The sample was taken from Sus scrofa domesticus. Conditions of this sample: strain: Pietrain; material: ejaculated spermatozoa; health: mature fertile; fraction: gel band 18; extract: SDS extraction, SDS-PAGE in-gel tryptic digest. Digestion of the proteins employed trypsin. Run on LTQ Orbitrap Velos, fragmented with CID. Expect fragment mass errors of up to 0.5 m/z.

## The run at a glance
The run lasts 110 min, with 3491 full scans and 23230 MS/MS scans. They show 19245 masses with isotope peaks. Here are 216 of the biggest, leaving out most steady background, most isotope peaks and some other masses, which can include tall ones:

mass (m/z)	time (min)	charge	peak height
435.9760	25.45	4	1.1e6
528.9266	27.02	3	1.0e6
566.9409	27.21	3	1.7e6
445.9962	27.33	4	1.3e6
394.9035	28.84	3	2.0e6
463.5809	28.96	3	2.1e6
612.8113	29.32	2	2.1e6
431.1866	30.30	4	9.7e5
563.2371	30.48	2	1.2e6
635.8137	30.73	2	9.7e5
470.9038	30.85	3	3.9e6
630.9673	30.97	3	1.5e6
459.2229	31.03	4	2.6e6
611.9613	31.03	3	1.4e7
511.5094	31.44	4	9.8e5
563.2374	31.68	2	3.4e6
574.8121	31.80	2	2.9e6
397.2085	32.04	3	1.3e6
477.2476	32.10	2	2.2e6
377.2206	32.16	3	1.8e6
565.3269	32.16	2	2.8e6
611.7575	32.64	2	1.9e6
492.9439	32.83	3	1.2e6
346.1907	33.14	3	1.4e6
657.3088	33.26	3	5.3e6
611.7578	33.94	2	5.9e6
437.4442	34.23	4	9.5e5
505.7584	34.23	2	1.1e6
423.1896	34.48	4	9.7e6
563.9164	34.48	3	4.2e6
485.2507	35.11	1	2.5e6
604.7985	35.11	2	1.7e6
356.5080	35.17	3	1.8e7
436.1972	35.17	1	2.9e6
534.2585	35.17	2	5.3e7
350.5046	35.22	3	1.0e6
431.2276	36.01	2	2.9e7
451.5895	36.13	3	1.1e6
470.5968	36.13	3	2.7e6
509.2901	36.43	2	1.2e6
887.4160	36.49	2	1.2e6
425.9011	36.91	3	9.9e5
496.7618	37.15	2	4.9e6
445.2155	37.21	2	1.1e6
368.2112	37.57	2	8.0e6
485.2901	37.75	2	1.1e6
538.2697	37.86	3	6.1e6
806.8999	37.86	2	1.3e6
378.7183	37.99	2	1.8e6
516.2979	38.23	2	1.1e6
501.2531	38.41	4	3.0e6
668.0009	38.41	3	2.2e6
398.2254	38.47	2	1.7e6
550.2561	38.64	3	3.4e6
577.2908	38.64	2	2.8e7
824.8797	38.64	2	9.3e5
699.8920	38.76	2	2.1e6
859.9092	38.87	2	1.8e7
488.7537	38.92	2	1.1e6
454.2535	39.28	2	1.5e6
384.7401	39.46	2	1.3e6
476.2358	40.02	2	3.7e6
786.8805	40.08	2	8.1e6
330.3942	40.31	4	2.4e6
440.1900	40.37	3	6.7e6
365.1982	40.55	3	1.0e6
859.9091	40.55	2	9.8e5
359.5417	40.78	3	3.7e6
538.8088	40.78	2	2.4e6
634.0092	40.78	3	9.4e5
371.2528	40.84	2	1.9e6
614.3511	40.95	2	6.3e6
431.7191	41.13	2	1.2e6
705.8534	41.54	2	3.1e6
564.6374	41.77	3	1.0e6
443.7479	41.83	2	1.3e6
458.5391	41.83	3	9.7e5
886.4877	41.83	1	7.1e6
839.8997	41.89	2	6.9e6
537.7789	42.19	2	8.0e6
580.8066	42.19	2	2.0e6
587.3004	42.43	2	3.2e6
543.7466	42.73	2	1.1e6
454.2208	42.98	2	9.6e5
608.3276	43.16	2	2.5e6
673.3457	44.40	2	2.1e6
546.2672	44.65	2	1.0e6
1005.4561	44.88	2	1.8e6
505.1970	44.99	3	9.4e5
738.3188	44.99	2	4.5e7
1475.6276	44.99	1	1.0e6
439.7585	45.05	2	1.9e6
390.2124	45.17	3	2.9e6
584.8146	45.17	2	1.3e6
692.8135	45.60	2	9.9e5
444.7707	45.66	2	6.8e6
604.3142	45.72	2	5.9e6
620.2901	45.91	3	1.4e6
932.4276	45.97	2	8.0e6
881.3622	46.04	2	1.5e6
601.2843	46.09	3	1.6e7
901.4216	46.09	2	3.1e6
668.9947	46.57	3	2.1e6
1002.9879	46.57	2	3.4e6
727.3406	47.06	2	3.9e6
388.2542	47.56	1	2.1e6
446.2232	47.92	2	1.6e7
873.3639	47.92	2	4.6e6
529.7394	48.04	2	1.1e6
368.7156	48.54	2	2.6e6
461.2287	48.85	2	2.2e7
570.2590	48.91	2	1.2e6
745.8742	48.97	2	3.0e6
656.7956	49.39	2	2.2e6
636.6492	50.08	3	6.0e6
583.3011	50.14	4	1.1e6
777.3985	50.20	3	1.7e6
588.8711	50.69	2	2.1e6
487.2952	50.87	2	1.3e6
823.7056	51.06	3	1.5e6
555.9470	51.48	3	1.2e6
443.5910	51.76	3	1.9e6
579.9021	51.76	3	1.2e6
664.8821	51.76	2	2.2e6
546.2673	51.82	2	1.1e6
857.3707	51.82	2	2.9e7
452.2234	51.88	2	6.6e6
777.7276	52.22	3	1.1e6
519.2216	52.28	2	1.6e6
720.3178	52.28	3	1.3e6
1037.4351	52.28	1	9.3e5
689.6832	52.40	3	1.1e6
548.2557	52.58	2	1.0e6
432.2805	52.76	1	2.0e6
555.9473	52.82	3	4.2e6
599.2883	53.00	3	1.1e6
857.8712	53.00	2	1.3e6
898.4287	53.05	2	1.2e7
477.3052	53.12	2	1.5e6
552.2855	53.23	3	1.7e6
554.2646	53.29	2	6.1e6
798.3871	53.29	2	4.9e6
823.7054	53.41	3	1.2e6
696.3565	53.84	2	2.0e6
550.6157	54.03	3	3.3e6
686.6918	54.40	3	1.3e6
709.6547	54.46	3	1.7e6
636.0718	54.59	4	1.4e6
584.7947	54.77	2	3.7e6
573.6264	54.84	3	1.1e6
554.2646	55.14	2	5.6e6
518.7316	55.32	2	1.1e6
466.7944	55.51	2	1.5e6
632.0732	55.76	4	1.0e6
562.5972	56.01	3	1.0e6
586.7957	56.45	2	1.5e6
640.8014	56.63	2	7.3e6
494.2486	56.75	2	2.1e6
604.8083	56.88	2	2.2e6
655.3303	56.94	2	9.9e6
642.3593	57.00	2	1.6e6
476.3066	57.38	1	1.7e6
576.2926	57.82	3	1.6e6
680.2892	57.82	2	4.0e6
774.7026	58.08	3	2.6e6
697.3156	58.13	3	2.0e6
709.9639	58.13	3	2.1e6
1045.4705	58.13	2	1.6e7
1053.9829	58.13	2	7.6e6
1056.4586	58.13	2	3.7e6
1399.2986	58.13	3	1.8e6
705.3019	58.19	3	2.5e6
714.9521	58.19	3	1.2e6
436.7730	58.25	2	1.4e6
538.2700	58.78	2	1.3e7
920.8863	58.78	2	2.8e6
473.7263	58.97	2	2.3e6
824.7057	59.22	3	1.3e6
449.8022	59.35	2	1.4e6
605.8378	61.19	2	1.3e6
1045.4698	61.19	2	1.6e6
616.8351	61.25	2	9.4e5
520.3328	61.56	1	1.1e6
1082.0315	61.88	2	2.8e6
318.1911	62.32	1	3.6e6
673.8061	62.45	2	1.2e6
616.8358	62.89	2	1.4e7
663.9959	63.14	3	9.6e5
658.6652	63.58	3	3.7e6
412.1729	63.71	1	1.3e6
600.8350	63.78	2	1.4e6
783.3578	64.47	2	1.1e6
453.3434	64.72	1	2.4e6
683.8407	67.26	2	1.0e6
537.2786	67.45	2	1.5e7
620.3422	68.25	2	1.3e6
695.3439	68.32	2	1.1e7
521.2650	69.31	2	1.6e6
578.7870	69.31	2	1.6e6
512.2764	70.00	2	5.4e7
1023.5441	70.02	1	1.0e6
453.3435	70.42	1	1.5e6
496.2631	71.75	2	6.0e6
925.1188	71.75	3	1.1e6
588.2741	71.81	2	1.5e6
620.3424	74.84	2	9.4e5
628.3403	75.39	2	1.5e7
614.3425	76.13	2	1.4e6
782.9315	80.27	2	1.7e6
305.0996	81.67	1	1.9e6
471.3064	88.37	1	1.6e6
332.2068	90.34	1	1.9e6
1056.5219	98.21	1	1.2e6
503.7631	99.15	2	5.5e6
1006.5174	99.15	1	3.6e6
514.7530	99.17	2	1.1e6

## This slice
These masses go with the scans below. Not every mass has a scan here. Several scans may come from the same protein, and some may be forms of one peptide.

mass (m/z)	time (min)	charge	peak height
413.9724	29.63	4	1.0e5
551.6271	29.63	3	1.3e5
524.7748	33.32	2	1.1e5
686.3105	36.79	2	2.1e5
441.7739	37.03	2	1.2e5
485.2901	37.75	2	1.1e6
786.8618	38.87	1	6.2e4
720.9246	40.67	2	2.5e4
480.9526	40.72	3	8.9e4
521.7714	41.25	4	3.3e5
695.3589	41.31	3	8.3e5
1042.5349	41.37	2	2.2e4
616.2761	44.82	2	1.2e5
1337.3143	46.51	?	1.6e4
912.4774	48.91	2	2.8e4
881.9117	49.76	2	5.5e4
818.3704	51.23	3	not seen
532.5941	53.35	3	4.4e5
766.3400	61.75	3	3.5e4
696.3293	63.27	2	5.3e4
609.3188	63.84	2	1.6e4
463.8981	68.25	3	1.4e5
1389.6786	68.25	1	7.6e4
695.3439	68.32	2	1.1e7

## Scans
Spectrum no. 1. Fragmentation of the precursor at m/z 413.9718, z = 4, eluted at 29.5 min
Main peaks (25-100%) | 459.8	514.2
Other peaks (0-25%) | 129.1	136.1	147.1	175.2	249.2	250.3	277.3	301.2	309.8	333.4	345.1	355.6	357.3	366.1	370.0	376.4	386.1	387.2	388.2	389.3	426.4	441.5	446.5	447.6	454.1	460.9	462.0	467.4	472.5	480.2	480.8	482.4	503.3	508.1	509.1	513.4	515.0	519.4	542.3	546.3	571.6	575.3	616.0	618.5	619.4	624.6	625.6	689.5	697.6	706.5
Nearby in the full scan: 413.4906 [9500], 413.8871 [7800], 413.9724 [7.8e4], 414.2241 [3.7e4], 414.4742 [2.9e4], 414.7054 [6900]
Ranking:
1. IYERC[Carbamidomethyl]ELATKLEK: secure, 99%
Source protein: Sperm acrosome associated 5 (SPACA5, D5K891)
Peak identities: 514.2 = y12+++; 459.8 = y11+++; 249.2 = a2; 345.1 = y6++; 136.1 = Y immonium; 277.3 = b2; 618.5 = y5; 389.3 = y3; 619.4 = y5 isotope

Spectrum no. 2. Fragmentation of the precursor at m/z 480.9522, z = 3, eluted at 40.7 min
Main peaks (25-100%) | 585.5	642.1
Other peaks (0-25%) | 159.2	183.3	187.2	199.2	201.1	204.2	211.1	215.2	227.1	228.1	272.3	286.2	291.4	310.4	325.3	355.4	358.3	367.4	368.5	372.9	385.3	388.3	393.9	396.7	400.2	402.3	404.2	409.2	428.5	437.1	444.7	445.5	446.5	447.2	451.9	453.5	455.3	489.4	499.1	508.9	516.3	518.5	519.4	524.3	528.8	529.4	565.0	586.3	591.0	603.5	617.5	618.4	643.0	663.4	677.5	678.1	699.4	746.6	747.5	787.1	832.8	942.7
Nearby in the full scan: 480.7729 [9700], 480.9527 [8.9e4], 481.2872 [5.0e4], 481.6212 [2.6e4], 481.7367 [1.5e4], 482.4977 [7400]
Ranking:
1. SALLNPNLKETIK: secure, 99%
Source protein: Lysozyme like 4 (LYZL4, A0A8D1GZ77)
Peak identities: 642.1 = y11++; 585.5 = y10++; 528.8 = y9++; 428.5 = y11+++; 159.2 = b2; 272.3 = b3; 677.5 = y12++; 367.4 = b4-H2O

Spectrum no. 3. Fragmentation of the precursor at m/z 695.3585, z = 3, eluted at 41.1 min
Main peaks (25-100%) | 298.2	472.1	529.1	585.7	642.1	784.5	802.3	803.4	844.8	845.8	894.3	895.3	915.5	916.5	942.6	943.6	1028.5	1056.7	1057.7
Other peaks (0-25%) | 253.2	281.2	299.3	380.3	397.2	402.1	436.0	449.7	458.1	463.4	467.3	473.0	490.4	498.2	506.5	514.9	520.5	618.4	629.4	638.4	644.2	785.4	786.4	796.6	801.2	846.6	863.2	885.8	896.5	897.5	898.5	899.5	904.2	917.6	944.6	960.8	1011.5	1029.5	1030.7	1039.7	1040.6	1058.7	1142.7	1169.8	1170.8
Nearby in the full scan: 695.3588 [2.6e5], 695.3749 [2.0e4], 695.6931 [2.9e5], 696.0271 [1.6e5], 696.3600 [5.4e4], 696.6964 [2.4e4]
Compared with scan 2, this peptide measures about 643.22 Da heavier. Shared peaks include scan 2's y9++ and y10++. Shifted by that mass: that scan's b2 to 802.3 (b7 here), b3 to 915.5 (b8 here).
Ranking:
1. C[Carbamidomethyl]HVSC[Carbamidomethyl]SALLNPNLKETIK: secure, 99%
Source protein: Lysozyme like 4 (LYZL4, A0A8D1GZ77)
Peak identities: 894.3 = y16++; 844.8 = y15++; 942.6 = y8; 472.1 = y8++; 943.6 = y8 isotope; 915.5 = b8; 802.3 = b7; 298.2 = b2; 1056.7 = y9; 529.1 = y9++; 803.4 = b7 isotope; 1057.7 = y9 isotope; 1028.5 = b9; 642.1 = y11++ or y17+++; 585.7 = y10++; 397.2 = b3; 1029.5 = b9 isotope; 1169.8 = y10; 1039.7 = y9-NH3; 618.4 = y5; 1142.7 = b10; 514.9 = b9++; 490.4 = y4; 1170.8 = y10 isotope; 801.2 = y14++; 904.2 = b16-H2O++

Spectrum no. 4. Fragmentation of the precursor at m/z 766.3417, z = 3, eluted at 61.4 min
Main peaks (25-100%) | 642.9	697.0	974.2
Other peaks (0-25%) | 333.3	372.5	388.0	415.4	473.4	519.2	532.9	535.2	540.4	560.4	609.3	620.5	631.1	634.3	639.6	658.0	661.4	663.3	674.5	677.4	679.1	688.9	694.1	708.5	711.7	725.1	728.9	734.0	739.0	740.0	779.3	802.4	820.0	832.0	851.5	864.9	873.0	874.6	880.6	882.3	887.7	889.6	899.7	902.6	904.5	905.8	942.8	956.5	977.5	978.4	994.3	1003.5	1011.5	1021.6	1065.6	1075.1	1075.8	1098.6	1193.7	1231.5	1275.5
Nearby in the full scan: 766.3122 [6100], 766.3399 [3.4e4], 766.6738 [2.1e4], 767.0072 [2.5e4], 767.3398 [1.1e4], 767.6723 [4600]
Ranking: unknown

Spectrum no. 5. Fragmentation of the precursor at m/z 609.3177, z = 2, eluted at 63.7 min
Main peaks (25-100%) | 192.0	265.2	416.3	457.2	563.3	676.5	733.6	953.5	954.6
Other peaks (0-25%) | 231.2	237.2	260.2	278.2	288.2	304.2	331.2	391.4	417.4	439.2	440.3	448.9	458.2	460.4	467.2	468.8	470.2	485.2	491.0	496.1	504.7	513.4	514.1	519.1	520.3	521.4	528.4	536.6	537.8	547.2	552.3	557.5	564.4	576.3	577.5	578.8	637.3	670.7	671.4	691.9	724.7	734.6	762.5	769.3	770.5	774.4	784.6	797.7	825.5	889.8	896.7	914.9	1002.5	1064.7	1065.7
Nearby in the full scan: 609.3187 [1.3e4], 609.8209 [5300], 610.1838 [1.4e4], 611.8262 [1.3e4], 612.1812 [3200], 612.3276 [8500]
Ranking:
1. YTGYGLFQIR: secure, 99%
Source protein: Lysozyme like 4 (LYZL4, A0A8D1GZ77)
Peak identities: 733.6 = y6; 563.3 = y4; 953.5 = y8; 265.2 = b2; 457.2 = a4; 416.3 = y3; 676.5 = y5; 734.6 = y6 isotope; 485.2 = b4; 237.2 = a2; 637.3 = b6-H2O; 304.2 = b3-H2O; 448.9 = y7++; 564.4 = y4 isotope; 417.4 = y3 isotope; 288.2 = y2; 774.4 = a7; 896.7 = y7; 467.2 = b4-H2O

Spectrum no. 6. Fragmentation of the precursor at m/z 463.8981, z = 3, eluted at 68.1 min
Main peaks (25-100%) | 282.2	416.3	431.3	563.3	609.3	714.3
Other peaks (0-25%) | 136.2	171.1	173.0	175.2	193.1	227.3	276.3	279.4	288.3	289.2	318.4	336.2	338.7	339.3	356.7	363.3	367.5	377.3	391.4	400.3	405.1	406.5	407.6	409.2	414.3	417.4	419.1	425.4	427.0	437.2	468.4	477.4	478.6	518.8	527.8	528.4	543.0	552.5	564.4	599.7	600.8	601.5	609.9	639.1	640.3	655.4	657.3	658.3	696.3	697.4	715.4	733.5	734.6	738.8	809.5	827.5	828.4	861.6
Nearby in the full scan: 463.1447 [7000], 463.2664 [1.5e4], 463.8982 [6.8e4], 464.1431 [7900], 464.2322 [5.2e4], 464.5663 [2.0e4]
Compared with scan 5, this peptide measures about 172.05 Da heavier. Recurring here: that scan's y2, y3, y4 and y6. Shifted by that mass: scan 5's b2 to 437.2 (b4 here), b4 to 657.3 (b6 here).
Ranking:
1. GDYTGYGLFQIR: secure, 99%
Source protein: Lysozyme like 4 (LYZL4, A0A8D1GZ77)
Peak identities: 563.3 = y4; 416.3 = y3; 282.2 = y4++; 609.3 = y10++; 714.3 = b7; 564.4 = y4 isotope; 414.3 = b8++; 657.3 = b6; 288.3 = y2; 527.8 = y9++; 827.5 = b8; 338.7 = y5++; 417.4 = y3 isotope; 367.5 = y6++; 477.4 = y8++; 715.4 = b7 isotope; 437.2 = b4; 175.2 = y1; 696.3 = b7-H2O; 733.5 = y6; 173.0 = b2; 136.2 = Y immonium; 336.2 = b3; 658.3 = b6 isotope; 828.4 = b8 isotope; 697.4 = b7-H2O isotope

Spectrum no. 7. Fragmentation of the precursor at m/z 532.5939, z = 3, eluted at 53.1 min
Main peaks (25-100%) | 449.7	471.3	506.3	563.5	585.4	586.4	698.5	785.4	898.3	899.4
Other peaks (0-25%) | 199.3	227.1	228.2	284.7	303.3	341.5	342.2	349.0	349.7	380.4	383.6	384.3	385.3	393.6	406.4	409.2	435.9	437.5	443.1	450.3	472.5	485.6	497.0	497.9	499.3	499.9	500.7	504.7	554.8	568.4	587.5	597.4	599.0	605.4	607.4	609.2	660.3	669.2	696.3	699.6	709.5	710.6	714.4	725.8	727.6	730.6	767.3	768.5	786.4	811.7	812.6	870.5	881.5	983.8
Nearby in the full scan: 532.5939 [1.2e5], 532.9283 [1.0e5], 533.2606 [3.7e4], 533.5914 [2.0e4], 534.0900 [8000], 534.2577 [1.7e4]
Ranking:
1. C[Pyro-carbamidomethyl]HVSC[Carbamidomethyl]SALLNPNLK: favoured, 70%
Source protein: Lysozyme like 4 (LYZL4, A0A8D1GZ77), if the peptide is right
Peak identities: 585.4 = y5; 698.5 = y6; 471.3 = y4; 898.3 = b8; 785.4 = b7; 449.7 = b8++; 506.3 = b9++; 899.4 = b8 isotope; 586.4 = y5 isotope; 563.5 = b10++; 384.3 = b7-H2O++; 725.8 = b13++; 699.6 = y6 isotope; 811.7 = y7; 767.3 = b7-H2O; 472.5 = y4 isotope; 406.4 = y7++; 786.4 = b7 isotope; 669.2 = b12++; 696.3 = b6-H2O; 349.7 = y6++; 568.4 = y5-NH3; 714.4 = b6; 812.6 = y7 isotope

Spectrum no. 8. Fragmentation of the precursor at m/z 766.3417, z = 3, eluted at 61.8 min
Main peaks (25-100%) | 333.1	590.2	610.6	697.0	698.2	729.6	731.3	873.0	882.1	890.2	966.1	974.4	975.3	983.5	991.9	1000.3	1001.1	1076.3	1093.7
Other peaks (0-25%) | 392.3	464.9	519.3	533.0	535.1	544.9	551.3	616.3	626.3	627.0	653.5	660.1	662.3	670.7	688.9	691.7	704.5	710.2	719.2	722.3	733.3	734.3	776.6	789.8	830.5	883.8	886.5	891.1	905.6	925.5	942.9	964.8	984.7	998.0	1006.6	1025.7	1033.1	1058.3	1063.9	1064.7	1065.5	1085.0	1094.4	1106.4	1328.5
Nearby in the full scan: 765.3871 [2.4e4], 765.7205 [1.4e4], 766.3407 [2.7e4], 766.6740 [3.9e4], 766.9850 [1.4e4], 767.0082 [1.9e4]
Ranking:
1. GM[Oxidation]GAW[Oxidation]PSWTLNC[Carbamidomethyl]QNSDTLAR: outside chance, 30%
2. GM[Oxidation]GAWP[Oxidation]SWTLNC[Carbamidomethyl]QNSDTLAR: outside chance, 5%
These differ only in where the modification sits.
Source protein: Lysozyme like 4 (LYZL4, A0A8D1GZ77), if the peptide is right
Peak identities, assuming the first: 882.1 = y15++; 697.0 = y12++; 590.2 = y10++; 333.1 = b4; 533.0 = y9++; 886.5 = y8-H2O; 662.3 = y6; 776.6 = y7; 789.8 = y13++; 551.3 = b10-H2O++; 1006.6 = b9; 719.2 = b7; 535.1 = b5

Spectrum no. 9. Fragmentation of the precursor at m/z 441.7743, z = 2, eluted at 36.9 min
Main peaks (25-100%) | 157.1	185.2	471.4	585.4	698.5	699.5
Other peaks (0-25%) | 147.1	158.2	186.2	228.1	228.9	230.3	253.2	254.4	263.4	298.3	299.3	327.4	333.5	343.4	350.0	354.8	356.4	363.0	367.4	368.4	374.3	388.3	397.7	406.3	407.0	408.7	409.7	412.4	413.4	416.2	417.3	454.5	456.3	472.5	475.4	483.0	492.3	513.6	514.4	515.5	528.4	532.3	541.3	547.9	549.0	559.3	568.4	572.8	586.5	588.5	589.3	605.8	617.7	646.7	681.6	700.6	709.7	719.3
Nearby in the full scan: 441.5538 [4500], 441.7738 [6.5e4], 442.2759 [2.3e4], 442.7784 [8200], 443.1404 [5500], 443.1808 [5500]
Ranking:
1. ALLNPNLK: secure, 99%
Source protein: Lysozyme like 4 (LYZL4, A0A8D1GZ77)
Peak identities: 698.5 = y6; 585.4 = y5; 471.4 = y4; 157.1 = a2; 185.2 = b2; 699.5 = y6 isotope; 586.5 = y5 isotope; 350.0 = y6++; 412.4 = b4; 298.3 = b3; 472.5 = y4 isotope; 147.1 = y1; 568.4 = y5-NH3; 413.4 = b4 isotope; 492.3 = b5-NH3; 356.4 = y3-H2O; 374.3 = y3

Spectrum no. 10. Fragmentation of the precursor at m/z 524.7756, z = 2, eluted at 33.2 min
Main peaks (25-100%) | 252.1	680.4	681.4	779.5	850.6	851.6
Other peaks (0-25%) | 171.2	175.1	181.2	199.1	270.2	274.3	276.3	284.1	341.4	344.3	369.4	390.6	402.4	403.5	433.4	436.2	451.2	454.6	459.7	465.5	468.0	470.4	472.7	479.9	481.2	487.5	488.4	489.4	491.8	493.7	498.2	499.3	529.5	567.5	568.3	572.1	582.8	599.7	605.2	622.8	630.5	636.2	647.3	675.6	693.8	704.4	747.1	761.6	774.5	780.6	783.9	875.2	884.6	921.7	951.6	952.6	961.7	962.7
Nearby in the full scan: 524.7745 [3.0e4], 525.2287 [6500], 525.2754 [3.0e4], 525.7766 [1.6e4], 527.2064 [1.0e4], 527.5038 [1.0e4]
Ranking:
1. PTAVYDNLR: secure, 99%
Source protein: Lysozyme like 4 (LYZL4, A0A8D1GZ77)
Peak identities: 680.4 = y5; 850.6 = y7; 779.5 = y6; 681.4 = y5 isotope; 252.1 = b3-H2O; 851.6 = y7 isotope; 402.4 = y3; 369.4 = b4; 951.6 = y8; 270.2 = b3; 199.1 = b2; 181.2 = b2-H2O; 647.3 = b6; 780.6 = y6 isotope; 952.6 = y8 isotope; 171.2 = a2; 403.5 = y3 isotope; 175.1 = y1

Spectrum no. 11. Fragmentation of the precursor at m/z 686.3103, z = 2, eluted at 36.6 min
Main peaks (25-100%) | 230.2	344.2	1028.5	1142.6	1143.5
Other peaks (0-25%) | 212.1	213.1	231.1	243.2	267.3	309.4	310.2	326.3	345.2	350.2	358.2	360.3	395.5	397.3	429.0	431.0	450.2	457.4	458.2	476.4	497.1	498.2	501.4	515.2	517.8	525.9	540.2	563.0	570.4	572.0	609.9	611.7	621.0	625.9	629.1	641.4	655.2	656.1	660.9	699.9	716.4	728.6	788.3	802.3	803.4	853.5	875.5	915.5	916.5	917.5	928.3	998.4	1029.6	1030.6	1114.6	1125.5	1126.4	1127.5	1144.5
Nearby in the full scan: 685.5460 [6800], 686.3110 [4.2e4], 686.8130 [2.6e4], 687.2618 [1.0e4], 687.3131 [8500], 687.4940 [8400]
Relative to scan 3, the neutral mass is about 712.45 Da lighter. Shared peaks include that scan's b3, b7, b8, b9 and b10. Shifted by that mass: scan 3's y8 to 230.2 (y2 here), y9 to 344.2 (y3 here), y10 to 457.4 (y4 here).
Ranking:
1. C[Carbamidomethyl]HVSC[Carbamidomethyl]SALLNPN: secure, 99%
Source protein: Lysozyme like 4 (LYZL4, A0A8D1GZ77)
Peak identities: 1142.6 = b10; 230.2 = y2; 1028.5 = b9; 1143.5 = b10 isotope; 344.2 = y3; 915.5 = b8; 1029.6 = b9 isotope; 1125.5 = b10-NH3; 916.5 = b8 isotope; 213.1 = y2-NH3; 1126.4 = b10-NH3 isotope; 802.3 = b7; 570.4 = y5; 326.3 = y3-H2O; 457.4 = y4; 641.4 = y6; 1114.6 = a10; 397.3 = b3; 803.4 = b7 isotope; 212.1 = y2-H2O

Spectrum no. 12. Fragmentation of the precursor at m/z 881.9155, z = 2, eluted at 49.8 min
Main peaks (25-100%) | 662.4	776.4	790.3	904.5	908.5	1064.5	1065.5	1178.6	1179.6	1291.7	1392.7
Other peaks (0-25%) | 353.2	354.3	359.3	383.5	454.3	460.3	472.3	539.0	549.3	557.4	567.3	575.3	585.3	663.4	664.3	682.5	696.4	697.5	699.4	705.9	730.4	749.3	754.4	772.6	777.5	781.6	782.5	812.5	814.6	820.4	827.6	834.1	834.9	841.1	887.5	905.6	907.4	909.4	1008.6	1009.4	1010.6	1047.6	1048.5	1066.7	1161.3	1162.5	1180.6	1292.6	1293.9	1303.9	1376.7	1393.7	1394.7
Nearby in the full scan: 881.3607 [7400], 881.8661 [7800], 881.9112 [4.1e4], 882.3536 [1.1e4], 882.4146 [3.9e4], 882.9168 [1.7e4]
Ranking:
1. PSWTLNC[Carbamidomethyl]QNSDTLAR: secure, 99%
Source protein: Lysozyme like 4 (LYZL4, A0A8D1GZ77)
Peak identities: 1178.6 = y10; 1064.5 = y9; 1179.6 = y10 isotope; 776.4 = y7; 1291.7 = y11; 662.4 = y6; 904.5 = y8; 1065.5 = y9 isotope; 1392.7 = y12; 460.3 = y4; 1393.7 = y12 isotope; 905.6 = y8 isotope; 454.3 = b4-H2O; 1292.6 = y11 isotope; 472.3 = b4; 567.3 = b5-H2O; 777.5 = y7 isotope; 887.5 = y8-NH3; 663.4 = y6 isotope; 353.2 = b3-H2O; 1376.7 = a12; 557.4 = a5 or y5-H2O; 699.4 = b6; 359.3 = y3; 682.5 = b6-NH3; 585.3 = b5; 575.3 = y5

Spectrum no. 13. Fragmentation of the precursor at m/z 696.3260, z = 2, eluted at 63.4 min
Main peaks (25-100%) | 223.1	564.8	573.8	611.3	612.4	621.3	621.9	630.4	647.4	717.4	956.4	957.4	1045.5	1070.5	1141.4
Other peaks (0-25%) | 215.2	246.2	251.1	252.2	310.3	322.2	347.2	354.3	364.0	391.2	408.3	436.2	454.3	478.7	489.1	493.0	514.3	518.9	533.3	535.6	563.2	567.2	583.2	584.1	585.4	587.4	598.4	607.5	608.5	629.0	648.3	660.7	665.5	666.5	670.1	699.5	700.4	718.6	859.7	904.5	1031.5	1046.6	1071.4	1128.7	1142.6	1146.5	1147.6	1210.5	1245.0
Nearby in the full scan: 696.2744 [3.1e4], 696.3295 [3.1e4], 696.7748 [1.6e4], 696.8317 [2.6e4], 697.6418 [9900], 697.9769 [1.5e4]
Ranking:
1. RGM[Oxidation]GAWPSWTLN: probable, 90%
Source protein: Lysozyme like 4 (LYZL4, A0A8D1GZ77)
Peak identities: 717.4 = y6; 573.8 = b10++; 630.4 = b11++; 1045.5 = b9; 700.4 = y6-NH3; 1146.5 = b10; 718.6 = y6 isotope; 489.1 = b5; 1128.7 = b10-H2O; 533.3 = y4; 1147.6 = b10 isotope; 347.2 = y3; 246.2 = y2; 1031.5 = y9; 699.5 = y6-H2O; 1046.6 = b9 isotope

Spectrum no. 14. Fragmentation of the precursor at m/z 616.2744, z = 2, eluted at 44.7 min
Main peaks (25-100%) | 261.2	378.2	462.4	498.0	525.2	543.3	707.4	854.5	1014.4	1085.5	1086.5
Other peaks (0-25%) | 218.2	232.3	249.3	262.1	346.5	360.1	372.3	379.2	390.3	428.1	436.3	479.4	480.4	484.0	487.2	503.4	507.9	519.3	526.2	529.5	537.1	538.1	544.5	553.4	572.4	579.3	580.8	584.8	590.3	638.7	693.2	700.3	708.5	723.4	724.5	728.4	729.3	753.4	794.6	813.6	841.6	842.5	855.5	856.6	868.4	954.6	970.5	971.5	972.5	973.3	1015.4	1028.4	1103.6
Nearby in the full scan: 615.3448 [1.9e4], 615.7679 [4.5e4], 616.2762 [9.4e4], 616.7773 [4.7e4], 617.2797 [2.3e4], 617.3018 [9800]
Ranking:
1. HILDDIM[Oxidation]C[Carbamidomethyl]AQ: secure, 99%
Source protein: Sperm acrosome associated 5 (SPACA5, D5K891)
Peak identities: 1085.5 = b9; 854.5 = b7; 525.2 = y4; 707.4 = b6; 543.3 = b9++; 1086.5 = b9 isotope; 378.2 = y3; 1014.4 = b8; 708.5 = b6 isotope; 855.5 = b7 isotope; 753.4 = y6; 1015.4 = b8 isotope; 218.2 = y2; 526.2 = y4 isotope; 479.4 = b4; 868.4 = y7; 360.1 = y3-H2O

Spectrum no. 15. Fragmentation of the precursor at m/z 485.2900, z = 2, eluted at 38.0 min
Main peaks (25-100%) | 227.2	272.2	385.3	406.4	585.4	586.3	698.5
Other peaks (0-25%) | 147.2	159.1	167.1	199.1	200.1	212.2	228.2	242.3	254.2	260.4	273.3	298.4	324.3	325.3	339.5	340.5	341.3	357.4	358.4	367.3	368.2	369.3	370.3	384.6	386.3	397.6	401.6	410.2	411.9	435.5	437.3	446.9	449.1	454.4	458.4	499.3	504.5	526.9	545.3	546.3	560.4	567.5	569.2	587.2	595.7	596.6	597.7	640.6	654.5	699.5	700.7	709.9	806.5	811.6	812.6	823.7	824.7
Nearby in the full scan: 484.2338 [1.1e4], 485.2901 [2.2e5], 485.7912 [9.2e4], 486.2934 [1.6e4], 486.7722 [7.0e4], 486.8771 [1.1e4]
Against scan 9, the neutral mass is about 87.03 Da heavier. The peaks in common include that scan's y1, y5 and y6. Moved by the same mass: scan 9's b2 to 272.2 (b3 here), b3 to 385.3 (b4 here), b4 to 499.3 (b5 here).
Ranking:
1. SALLNPNLK: secure, 99%
Source protein: Lysozyme like 4 (LYZL4, A0A8D1GZ77)
Peak identities: 585.4 = y5; 406.4 = y7++; 698.5 = y6; 272.2 = b3; 385.3 = b4; 586.3 = y5 isotope; 811.6 = y7; 699.5 = y6 isotope; 499.3 = b5; 159.1 = b2; 386.3 = b4 isotope; 367.3 = b4-H2O; 260.4 = y2; 147.2 = y1; 242.3 = y2-H2O; 806.5 = b8-NH3; 254.2 = b3-H2O

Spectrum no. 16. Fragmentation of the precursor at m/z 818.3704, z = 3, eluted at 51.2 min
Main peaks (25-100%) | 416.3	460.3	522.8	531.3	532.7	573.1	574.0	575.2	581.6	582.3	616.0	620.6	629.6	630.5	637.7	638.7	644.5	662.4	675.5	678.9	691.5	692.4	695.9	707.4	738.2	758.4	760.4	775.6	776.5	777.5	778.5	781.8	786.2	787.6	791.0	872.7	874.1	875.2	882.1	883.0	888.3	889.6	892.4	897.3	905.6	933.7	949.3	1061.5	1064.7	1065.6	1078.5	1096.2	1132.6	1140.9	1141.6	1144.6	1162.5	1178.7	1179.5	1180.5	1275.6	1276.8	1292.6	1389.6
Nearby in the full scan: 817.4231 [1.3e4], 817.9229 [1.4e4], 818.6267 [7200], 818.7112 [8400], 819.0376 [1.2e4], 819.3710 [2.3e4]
Compared with scan 12, this peptide measures about 690.27 Da heavier. The peaks in common include that scan's y4, y6, y7 and y10. Shifted by that mass: that scan's b4 to 1162.5 (b10 here), b5 to 1275.6 (b11 here), b6 to 1389.6 (b12 here).
Ranking:
1. RGMGAW[Dioxidation]PSWTLNC[Carbamidomethyl]QNSDTLAR: favoured, 65%
2. RGM[Dioxidation]GAWPSWTLNC[Carbamidomethyl]QNSDTLAR: outside chance, 20%
These differ only in where the modification sits.
Source protein: Lysozyme like 4 (LYZL4, A0A8D1GZ77), if the peptide is right
Peak identities, assuming the first: 1178.7 = y10; 1275.6 = b11; 882.1 = y15++; 662.4 = y6; 1061.5 = b9; 776.5 = y7; 1162.5 = b10; 775.6 = b13++; 460.3 = y4; 1276.8 = b11 isotope; 531.3 = b9++; 1389.6 = b12; 532.7 = y9++; 644.5 = y6-H2O; 1140.9 = y20-NH3++

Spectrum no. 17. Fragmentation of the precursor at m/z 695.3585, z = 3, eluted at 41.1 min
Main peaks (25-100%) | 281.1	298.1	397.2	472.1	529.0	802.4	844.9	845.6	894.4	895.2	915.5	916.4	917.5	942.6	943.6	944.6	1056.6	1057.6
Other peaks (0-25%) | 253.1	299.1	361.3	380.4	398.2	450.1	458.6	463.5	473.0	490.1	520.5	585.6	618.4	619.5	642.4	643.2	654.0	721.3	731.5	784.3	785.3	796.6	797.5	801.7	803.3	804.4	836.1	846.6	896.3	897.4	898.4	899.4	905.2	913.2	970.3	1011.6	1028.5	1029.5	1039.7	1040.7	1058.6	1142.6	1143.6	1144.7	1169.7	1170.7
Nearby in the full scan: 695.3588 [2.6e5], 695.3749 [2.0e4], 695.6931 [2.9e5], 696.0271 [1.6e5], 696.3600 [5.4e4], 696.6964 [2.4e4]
Same precursor as scan 3 and at about the same time. Recurring here: scan 3's y8, y8++, y9, y9++, y10, y10++, y15++ and y16++.
Ranking:
1. C[Carbamidomethyl]HVSC[Carbamidomethyl]SALLNPNLKETIK: secure, 99%
Source protein: Lysozyme like 4 (LYZL4, A0A8D1GZ77)
Peak identities: 894.4 = y16++; 844.9 = y15++; 942.6 = y8; 845.6 = y7; 472.1 = y8++; 298.1 = b2; 802.4 = b7; 915.5 = b8; 529.0 = y9++; 1056.6 = y9; 397.2 = b3; 642.4 = y17+++ or y11++; 846.6 = y7 isotope; 585.6 = y10++; 721.3 = y13++; 731.5 = y6; 784.3 = b7-H2O; 1028.5 = b9; 398.2 = b3 isotope; 1169.7 = y10; 361.3 = y3; 1170.7 = y10 isotope; 1142.6 = b10; 618.4 = y5; 913.2 = b16++

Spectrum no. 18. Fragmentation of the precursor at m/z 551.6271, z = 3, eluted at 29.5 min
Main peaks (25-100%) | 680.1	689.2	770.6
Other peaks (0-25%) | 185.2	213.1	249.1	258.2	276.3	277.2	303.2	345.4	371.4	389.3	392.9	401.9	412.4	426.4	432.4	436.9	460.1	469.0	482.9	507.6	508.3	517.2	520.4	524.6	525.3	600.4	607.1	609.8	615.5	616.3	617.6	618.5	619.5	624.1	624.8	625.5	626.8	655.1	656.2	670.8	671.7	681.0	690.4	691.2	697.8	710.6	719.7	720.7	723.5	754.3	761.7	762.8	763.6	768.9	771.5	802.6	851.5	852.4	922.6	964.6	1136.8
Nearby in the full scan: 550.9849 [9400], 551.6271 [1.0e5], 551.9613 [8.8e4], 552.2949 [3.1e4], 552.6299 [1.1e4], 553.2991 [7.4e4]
The same neutral mass as scan 1, at another charge and at about the same time. The peaks in common include scan 1's b2, y3, y5 and y6++.
Ranking:
1. IYERC[Carbamidomethyl]ELATKLEK: secure, 99%
Source protein: Sperm acrosome associated 5 (SPACA5, D5K891)
Peak identities: 689.2 = y11++; 770.6 = y12++; 680.1 = y11-H2O++; 249.1 = a2; 761.7 = y12-H2O++; 618.5 = y5; 851.5 = b6; 754.3 = b12++; 401.9 = y7++; 482.9 = b7++; 277.2 = b2; 426.4 = b6++; 852.4 = b6 isotope; 600.4 = y5-H2O; 389.3 = y3; 964.6 = b7; 345.4 = y6++; 371.4 = y3-H2O; 802.6 = y7; 1136.8 = b9; 276.3 = y2; 258.2 = y2-H2O

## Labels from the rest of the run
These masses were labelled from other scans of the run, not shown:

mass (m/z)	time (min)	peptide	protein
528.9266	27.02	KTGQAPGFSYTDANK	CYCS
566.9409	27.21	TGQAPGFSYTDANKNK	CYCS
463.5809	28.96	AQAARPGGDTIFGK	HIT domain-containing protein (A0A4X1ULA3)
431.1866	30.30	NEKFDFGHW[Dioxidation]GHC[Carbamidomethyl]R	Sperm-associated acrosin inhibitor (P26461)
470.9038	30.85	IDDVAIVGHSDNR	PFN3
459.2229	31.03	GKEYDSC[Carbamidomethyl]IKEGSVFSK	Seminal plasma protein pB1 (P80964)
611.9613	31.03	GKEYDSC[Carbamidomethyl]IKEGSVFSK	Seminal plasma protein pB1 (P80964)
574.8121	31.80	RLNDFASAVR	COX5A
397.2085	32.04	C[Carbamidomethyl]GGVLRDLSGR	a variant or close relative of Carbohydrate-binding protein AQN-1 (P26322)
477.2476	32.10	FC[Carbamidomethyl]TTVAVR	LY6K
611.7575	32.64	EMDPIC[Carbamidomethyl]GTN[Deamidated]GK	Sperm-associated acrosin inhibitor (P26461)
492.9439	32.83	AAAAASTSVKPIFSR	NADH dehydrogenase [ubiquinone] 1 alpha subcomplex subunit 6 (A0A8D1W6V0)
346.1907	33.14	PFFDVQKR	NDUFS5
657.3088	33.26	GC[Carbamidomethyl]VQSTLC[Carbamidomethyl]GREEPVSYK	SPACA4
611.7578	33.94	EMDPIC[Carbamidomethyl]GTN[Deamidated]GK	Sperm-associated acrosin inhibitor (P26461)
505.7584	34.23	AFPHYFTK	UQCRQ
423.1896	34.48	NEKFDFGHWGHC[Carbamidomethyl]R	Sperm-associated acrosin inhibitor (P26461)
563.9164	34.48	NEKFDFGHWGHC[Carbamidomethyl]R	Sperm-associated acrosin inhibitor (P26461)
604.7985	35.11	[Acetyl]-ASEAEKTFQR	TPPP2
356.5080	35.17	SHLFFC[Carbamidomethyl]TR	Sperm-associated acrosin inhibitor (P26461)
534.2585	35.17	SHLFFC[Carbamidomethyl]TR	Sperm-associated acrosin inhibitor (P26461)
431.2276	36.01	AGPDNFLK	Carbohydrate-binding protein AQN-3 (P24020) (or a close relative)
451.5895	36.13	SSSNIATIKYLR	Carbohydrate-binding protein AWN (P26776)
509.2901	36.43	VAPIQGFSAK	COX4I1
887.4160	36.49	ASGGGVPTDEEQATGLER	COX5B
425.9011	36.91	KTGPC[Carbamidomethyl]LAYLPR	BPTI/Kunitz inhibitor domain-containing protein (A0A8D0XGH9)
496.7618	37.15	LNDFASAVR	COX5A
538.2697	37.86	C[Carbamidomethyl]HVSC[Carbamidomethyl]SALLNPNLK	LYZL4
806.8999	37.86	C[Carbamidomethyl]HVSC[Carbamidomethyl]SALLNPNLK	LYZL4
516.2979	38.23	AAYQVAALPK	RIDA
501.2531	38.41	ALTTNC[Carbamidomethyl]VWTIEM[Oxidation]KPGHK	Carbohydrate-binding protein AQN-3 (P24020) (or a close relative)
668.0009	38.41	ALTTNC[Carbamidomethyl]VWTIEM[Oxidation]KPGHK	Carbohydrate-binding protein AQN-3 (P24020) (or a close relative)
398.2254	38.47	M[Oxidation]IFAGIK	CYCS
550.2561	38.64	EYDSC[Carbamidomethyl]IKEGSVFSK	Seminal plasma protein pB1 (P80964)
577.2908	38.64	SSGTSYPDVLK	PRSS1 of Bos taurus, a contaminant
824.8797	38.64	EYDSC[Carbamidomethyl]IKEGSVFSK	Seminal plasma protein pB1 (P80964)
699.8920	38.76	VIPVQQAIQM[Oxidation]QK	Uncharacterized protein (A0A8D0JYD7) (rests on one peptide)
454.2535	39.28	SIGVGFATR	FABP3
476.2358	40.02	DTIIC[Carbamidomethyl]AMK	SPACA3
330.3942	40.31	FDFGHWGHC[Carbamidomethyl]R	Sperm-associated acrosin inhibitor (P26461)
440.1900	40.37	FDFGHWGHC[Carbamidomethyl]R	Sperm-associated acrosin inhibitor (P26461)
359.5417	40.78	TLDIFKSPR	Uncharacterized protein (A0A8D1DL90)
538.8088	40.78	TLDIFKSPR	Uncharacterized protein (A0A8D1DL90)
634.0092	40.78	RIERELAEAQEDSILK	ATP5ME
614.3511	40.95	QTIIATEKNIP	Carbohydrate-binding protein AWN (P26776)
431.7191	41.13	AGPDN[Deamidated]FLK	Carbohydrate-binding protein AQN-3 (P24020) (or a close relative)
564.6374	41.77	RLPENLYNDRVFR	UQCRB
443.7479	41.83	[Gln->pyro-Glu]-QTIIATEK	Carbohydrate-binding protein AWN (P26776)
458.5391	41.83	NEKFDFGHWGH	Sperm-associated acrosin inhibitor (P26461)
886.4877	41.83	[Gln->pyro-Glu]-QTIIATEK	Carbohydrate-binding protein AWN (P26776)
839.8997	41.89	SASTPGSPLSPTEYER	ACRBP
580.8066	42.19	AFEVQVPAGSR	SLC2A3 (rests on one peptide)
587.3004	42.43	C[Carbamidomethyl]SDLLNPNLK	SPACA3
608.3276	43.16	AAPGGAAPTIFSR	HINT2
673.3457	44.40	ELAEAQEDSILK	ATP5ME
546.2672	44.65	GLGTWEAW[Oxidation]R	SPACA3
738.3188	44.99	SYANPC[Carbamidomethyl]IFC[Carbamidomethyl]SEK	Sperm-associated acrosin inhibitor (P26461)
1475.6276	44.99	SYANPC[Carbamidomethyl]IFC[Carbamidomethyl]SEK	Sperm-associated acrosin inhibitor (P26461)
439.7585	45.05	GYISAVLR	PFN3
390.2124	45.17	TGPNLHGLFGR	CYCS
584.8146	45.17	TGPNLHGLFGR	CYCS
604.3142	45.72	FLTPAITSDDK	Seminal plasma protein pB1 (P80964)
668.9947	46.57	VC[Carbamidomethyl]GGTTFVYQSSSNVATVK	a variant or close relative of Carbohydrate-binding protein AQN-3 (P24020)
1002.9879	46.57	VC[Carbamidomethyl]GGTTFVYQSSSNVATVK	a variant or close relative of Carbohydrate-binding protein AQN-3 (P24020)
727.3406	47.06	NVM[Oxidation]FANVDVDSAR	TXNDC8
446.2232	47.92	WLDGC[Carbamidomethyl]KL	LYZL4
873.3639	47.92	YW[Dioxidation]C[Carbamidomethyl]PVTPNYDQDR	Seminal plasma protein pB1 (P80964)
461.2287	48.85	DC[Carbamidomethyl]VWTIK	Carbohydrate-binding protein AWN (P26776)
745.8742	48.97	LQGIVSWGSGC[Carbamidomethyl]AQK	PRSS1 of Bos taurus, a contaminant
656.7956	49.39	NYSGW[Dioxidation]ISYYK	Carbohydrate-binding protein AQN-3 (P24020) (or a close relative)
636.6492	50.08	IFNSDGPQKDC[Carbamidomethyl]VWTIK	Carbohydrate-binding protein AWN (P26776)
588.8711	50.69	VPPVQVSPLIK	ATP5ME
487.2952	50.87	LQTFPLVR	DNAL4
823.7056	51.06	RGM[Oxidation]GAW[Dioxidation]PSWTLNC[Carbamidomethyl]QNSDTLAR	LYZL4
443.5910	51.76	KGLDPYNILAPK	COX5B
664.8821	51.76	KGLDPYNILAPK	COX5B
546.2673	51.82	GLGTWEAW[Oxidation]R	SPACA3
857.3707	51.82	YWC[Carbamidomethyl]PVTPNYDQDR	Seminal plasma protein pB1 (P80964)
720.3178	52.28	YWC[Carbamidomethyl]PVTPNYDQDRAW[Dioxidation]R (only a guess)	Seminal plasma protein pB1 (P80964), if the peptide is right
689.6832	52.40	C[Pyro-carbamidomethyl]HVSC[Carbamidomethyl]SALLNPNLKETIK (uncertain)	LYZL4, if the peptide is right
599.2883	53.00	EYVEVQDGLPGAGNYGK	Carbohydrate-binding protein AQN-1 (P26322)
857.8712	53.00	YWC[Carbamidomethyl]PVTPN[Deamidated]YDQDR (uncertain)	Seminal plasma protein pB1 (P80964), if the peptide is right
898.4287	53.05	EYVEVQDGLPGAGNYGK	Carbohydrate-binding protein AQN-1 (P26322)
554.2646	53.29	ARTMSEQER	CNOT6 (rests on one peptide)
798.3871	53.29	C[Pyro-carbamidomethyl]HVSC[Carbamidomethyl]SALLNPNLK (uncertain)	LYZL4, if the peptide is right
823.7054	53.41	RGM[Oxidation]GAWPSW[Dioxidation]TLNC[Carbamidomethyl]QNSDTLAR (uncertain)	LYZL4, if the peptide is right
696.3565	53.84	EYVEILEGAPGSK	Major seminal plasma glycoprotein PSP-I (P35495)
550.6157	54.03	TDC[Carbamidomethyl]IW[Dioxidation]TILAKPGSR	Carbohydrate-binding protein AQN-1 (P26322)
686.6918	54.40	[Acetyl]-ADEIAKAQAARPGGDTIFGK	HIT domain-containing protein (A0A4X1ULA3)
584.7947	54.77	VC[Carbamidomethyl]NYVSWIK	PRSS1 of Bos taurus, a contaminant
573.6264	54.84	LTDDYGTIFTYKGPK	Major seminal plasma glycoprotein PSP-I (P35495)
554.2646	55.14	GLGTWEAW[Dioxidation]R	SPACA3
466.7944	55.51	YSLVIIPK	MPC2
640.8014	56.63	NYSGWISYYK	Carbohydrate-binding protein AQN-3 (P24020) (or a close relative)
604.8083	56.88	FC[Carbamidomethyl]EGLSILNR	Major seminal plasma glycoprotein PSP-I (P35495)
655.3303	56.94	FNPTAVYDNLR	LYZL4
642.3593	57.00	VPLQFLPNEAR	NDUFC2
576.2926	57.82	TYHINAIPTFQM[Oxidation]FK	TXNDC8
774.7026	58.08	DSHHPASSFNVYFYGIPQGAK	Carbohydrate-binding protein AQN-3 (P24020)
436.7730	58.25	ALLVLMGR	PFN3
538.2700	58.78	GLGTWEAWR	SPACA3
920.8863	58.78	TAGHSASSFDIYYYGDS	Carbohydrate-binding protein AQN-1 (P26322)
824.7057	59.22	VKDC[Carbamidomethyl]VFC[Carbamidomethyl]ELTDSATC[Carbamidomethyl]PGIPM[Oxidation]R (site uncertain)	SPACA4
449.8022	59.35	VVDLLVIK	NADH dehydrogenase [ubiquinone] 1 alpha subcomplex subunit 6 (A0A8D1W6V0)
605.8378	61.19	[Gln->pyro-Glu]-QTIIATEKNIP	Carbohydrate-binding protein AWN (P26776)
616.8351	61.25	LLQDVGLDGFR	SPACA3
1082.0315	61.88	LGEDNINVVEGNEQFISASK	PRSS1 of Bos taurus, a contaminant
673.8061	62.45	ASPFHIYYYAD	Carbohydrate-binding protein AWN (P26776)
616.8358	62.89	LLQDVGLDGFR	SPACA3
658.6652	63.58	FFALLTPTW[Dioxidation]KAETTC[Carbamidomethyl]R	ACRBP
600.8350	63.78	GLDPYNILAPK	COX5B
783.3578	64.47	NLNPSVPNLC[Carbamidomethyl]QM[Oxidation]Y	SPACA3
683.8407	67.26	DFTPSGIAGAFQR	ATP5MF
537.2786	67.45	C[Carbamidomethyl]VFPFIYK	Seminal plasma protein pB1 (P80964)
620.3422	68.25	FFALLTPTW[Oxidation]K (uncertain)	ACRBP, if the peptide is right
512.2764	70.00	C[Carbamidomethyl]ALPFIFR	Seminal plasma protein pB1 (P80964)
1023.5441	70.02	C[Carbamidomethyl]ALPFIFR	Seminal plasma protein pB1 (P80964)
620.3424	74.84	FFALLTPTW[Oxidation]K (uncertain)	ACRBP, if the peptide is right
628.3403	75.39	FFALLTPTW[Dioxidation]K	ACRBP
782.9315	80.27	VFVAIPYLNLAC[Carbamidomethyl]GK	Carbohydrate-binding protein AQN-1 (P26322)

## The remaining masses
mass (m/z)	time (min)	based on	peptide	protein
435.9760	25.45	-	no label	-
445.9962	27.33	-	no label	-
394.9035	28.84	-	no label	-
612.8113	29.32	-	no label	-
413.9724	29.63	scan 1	IYERC[Carbamidomethyl]ELATKLEK	SPACA5
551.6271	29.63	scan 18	IYERC[Carbamidomethyl]ELATKLEK	SPACA5
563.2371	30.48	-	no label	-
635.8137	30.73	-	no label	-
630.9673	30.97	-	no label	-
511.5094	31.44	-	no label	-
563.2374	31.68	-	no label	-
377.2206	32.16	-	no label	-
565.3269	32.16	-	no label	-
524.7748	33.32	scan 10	PTAVYDNLR	LYZL4
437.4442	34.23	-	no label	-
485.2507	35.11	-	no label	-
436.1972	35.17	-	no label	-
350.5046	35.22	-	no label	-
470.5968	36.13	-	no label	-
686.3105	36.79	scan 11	C[Carbamidomethyl]HVSC[Carbamidomethyl]SALLNPN	LYZL4
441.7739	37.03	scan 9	ALLNPNLK	LYZL4
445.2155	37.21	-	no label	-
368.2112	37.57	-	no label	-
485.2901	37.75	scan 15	SALLNPNLK	LYZL4
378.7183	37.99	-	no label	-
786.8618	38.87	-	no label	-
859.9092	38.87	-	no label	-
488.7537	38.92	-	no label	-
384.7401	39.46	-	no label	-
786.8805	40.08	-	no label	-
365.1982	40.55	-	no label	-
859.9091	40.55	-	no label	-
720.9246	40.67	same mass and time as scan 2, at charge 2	SALLNPNLKETIK	LYZL4
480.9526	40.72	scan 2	SALLNPNLKETIK	LYZL4
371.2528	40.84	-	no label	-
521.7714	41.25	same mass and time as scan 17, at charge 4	C[Carbamidomethyl]HVSC[Carbamidomethyl]SALLNPNLKETIK	LYZL4
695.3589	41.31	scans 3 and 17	C[Carbamidomethyl]HVSC[Carbamidomethyl]SALLNPNLKETIK	LYZL4
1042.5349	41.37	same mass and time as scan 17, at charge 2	C[Carbamidomethyl]HVSC[Carbamidomethyl]SALLNPNLKETIK	LYZL4
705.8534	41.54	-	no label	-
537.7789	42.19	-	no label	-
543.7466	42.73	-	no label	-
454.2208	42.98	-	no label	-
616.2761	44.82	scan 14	HILDDIM[Oxidation]C[Carbamidomethyl]AQ	SPACA5
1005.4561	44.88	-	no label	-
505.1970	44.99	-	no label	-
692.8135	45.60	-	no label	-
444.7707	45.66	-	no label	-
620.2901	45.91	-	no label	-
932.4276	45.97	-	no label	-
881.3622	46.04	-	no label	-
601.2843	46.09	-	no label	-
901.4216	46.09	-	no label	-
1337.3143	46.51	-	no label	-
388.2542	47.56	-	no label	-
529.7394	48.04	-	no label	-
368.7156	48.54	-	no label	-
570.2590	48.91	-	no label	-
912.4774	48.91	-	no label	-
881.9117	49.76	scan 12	PSWTLNC[Carbamidomethyl]QNSDTLAR	LYZL4
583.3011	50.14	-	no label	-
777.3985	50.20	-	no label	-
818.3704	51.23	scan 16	RGMGAW[Dioxidation]PSWTLNC[Carbamidomethyl]QNSDTLAR (uncertain)	LYZL4, if the peptide is right
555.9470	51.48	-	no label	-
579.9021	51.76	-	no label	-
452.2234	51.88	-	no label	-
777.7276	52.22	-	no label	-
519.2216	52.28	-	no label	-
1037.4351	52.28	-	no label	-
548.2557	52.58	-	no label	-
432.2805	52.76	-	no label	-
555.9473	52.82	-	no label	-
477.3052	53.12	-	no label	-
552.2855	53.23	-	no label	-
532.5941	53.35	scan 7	C[Pyro-carbamidomethyl]HVSC[Carbamidomethyl]SALLNPNLK (uncertain)	LYZL4, if the peptide is right
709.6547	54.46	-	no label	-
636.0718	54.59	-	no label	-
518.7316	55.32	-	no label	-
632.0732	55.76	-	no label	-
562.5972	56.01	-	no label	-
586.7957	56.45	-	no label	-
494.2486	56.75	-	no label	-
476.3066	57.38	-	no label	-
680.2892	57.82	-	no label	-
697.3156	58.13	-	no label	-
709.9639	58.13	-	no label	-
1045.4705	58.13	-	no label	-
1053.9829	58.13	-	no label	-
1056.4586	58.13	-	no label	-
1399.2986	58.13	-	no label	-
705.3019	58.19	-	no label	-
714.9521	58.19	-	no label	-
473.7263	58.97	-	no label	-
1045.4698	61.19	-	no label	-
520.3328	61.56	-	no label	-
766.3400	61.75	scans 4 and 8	GM[Oxidation]GAW[Oxidation]PSWTLNC[Carbamidomethyl]QNSDTLAR (only a guess)	LYZL4, if the peptide is right
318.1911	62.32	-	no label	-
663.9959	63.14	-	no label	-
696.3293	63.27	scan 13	RGM[Oxidation]GAWPSWTLN	LYZL4
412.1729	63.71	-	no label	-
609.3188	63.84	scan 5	YTGYGLFQIR	LYZL4
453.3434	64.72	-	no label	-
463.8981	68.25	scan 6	GDYTGYGLFQIR	LYZL4
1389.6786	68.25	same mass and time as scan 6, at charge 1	GDYTGYGLFQIR	LYZL4
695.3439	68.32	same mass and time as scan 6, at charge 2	GDYTGYGLFQIR	LYZL4
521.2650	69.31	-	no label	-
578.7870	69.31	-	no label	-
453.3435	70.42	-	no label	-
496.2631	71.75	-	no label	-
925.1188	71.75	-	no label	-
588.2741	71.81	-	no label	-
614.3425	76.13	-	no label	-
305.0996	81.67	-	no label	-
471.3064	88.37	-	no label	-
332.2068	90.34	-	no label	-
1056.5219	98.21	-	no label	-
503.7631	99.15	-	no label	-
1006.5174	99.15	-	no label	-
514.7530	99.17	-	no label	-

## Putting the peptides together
- Scans 1, 14 and 18: 2 peptides of Sperm acrosome associated 5 (SPACA5, D5K891). These scans cover residues 23-35 and 107-116 of its 160 residues.
- Scans 2, 3, 5, 6, 9, 10, 11, 12, 13, 15 and 17: 10 peptides of Lysozyme like 4 (LYZL4, A0A8D1GZ77). These scans cover residues 59-79, 91-108 and 118-138 of its 145 residues. Scans 7, 8 and 16 may belong here too.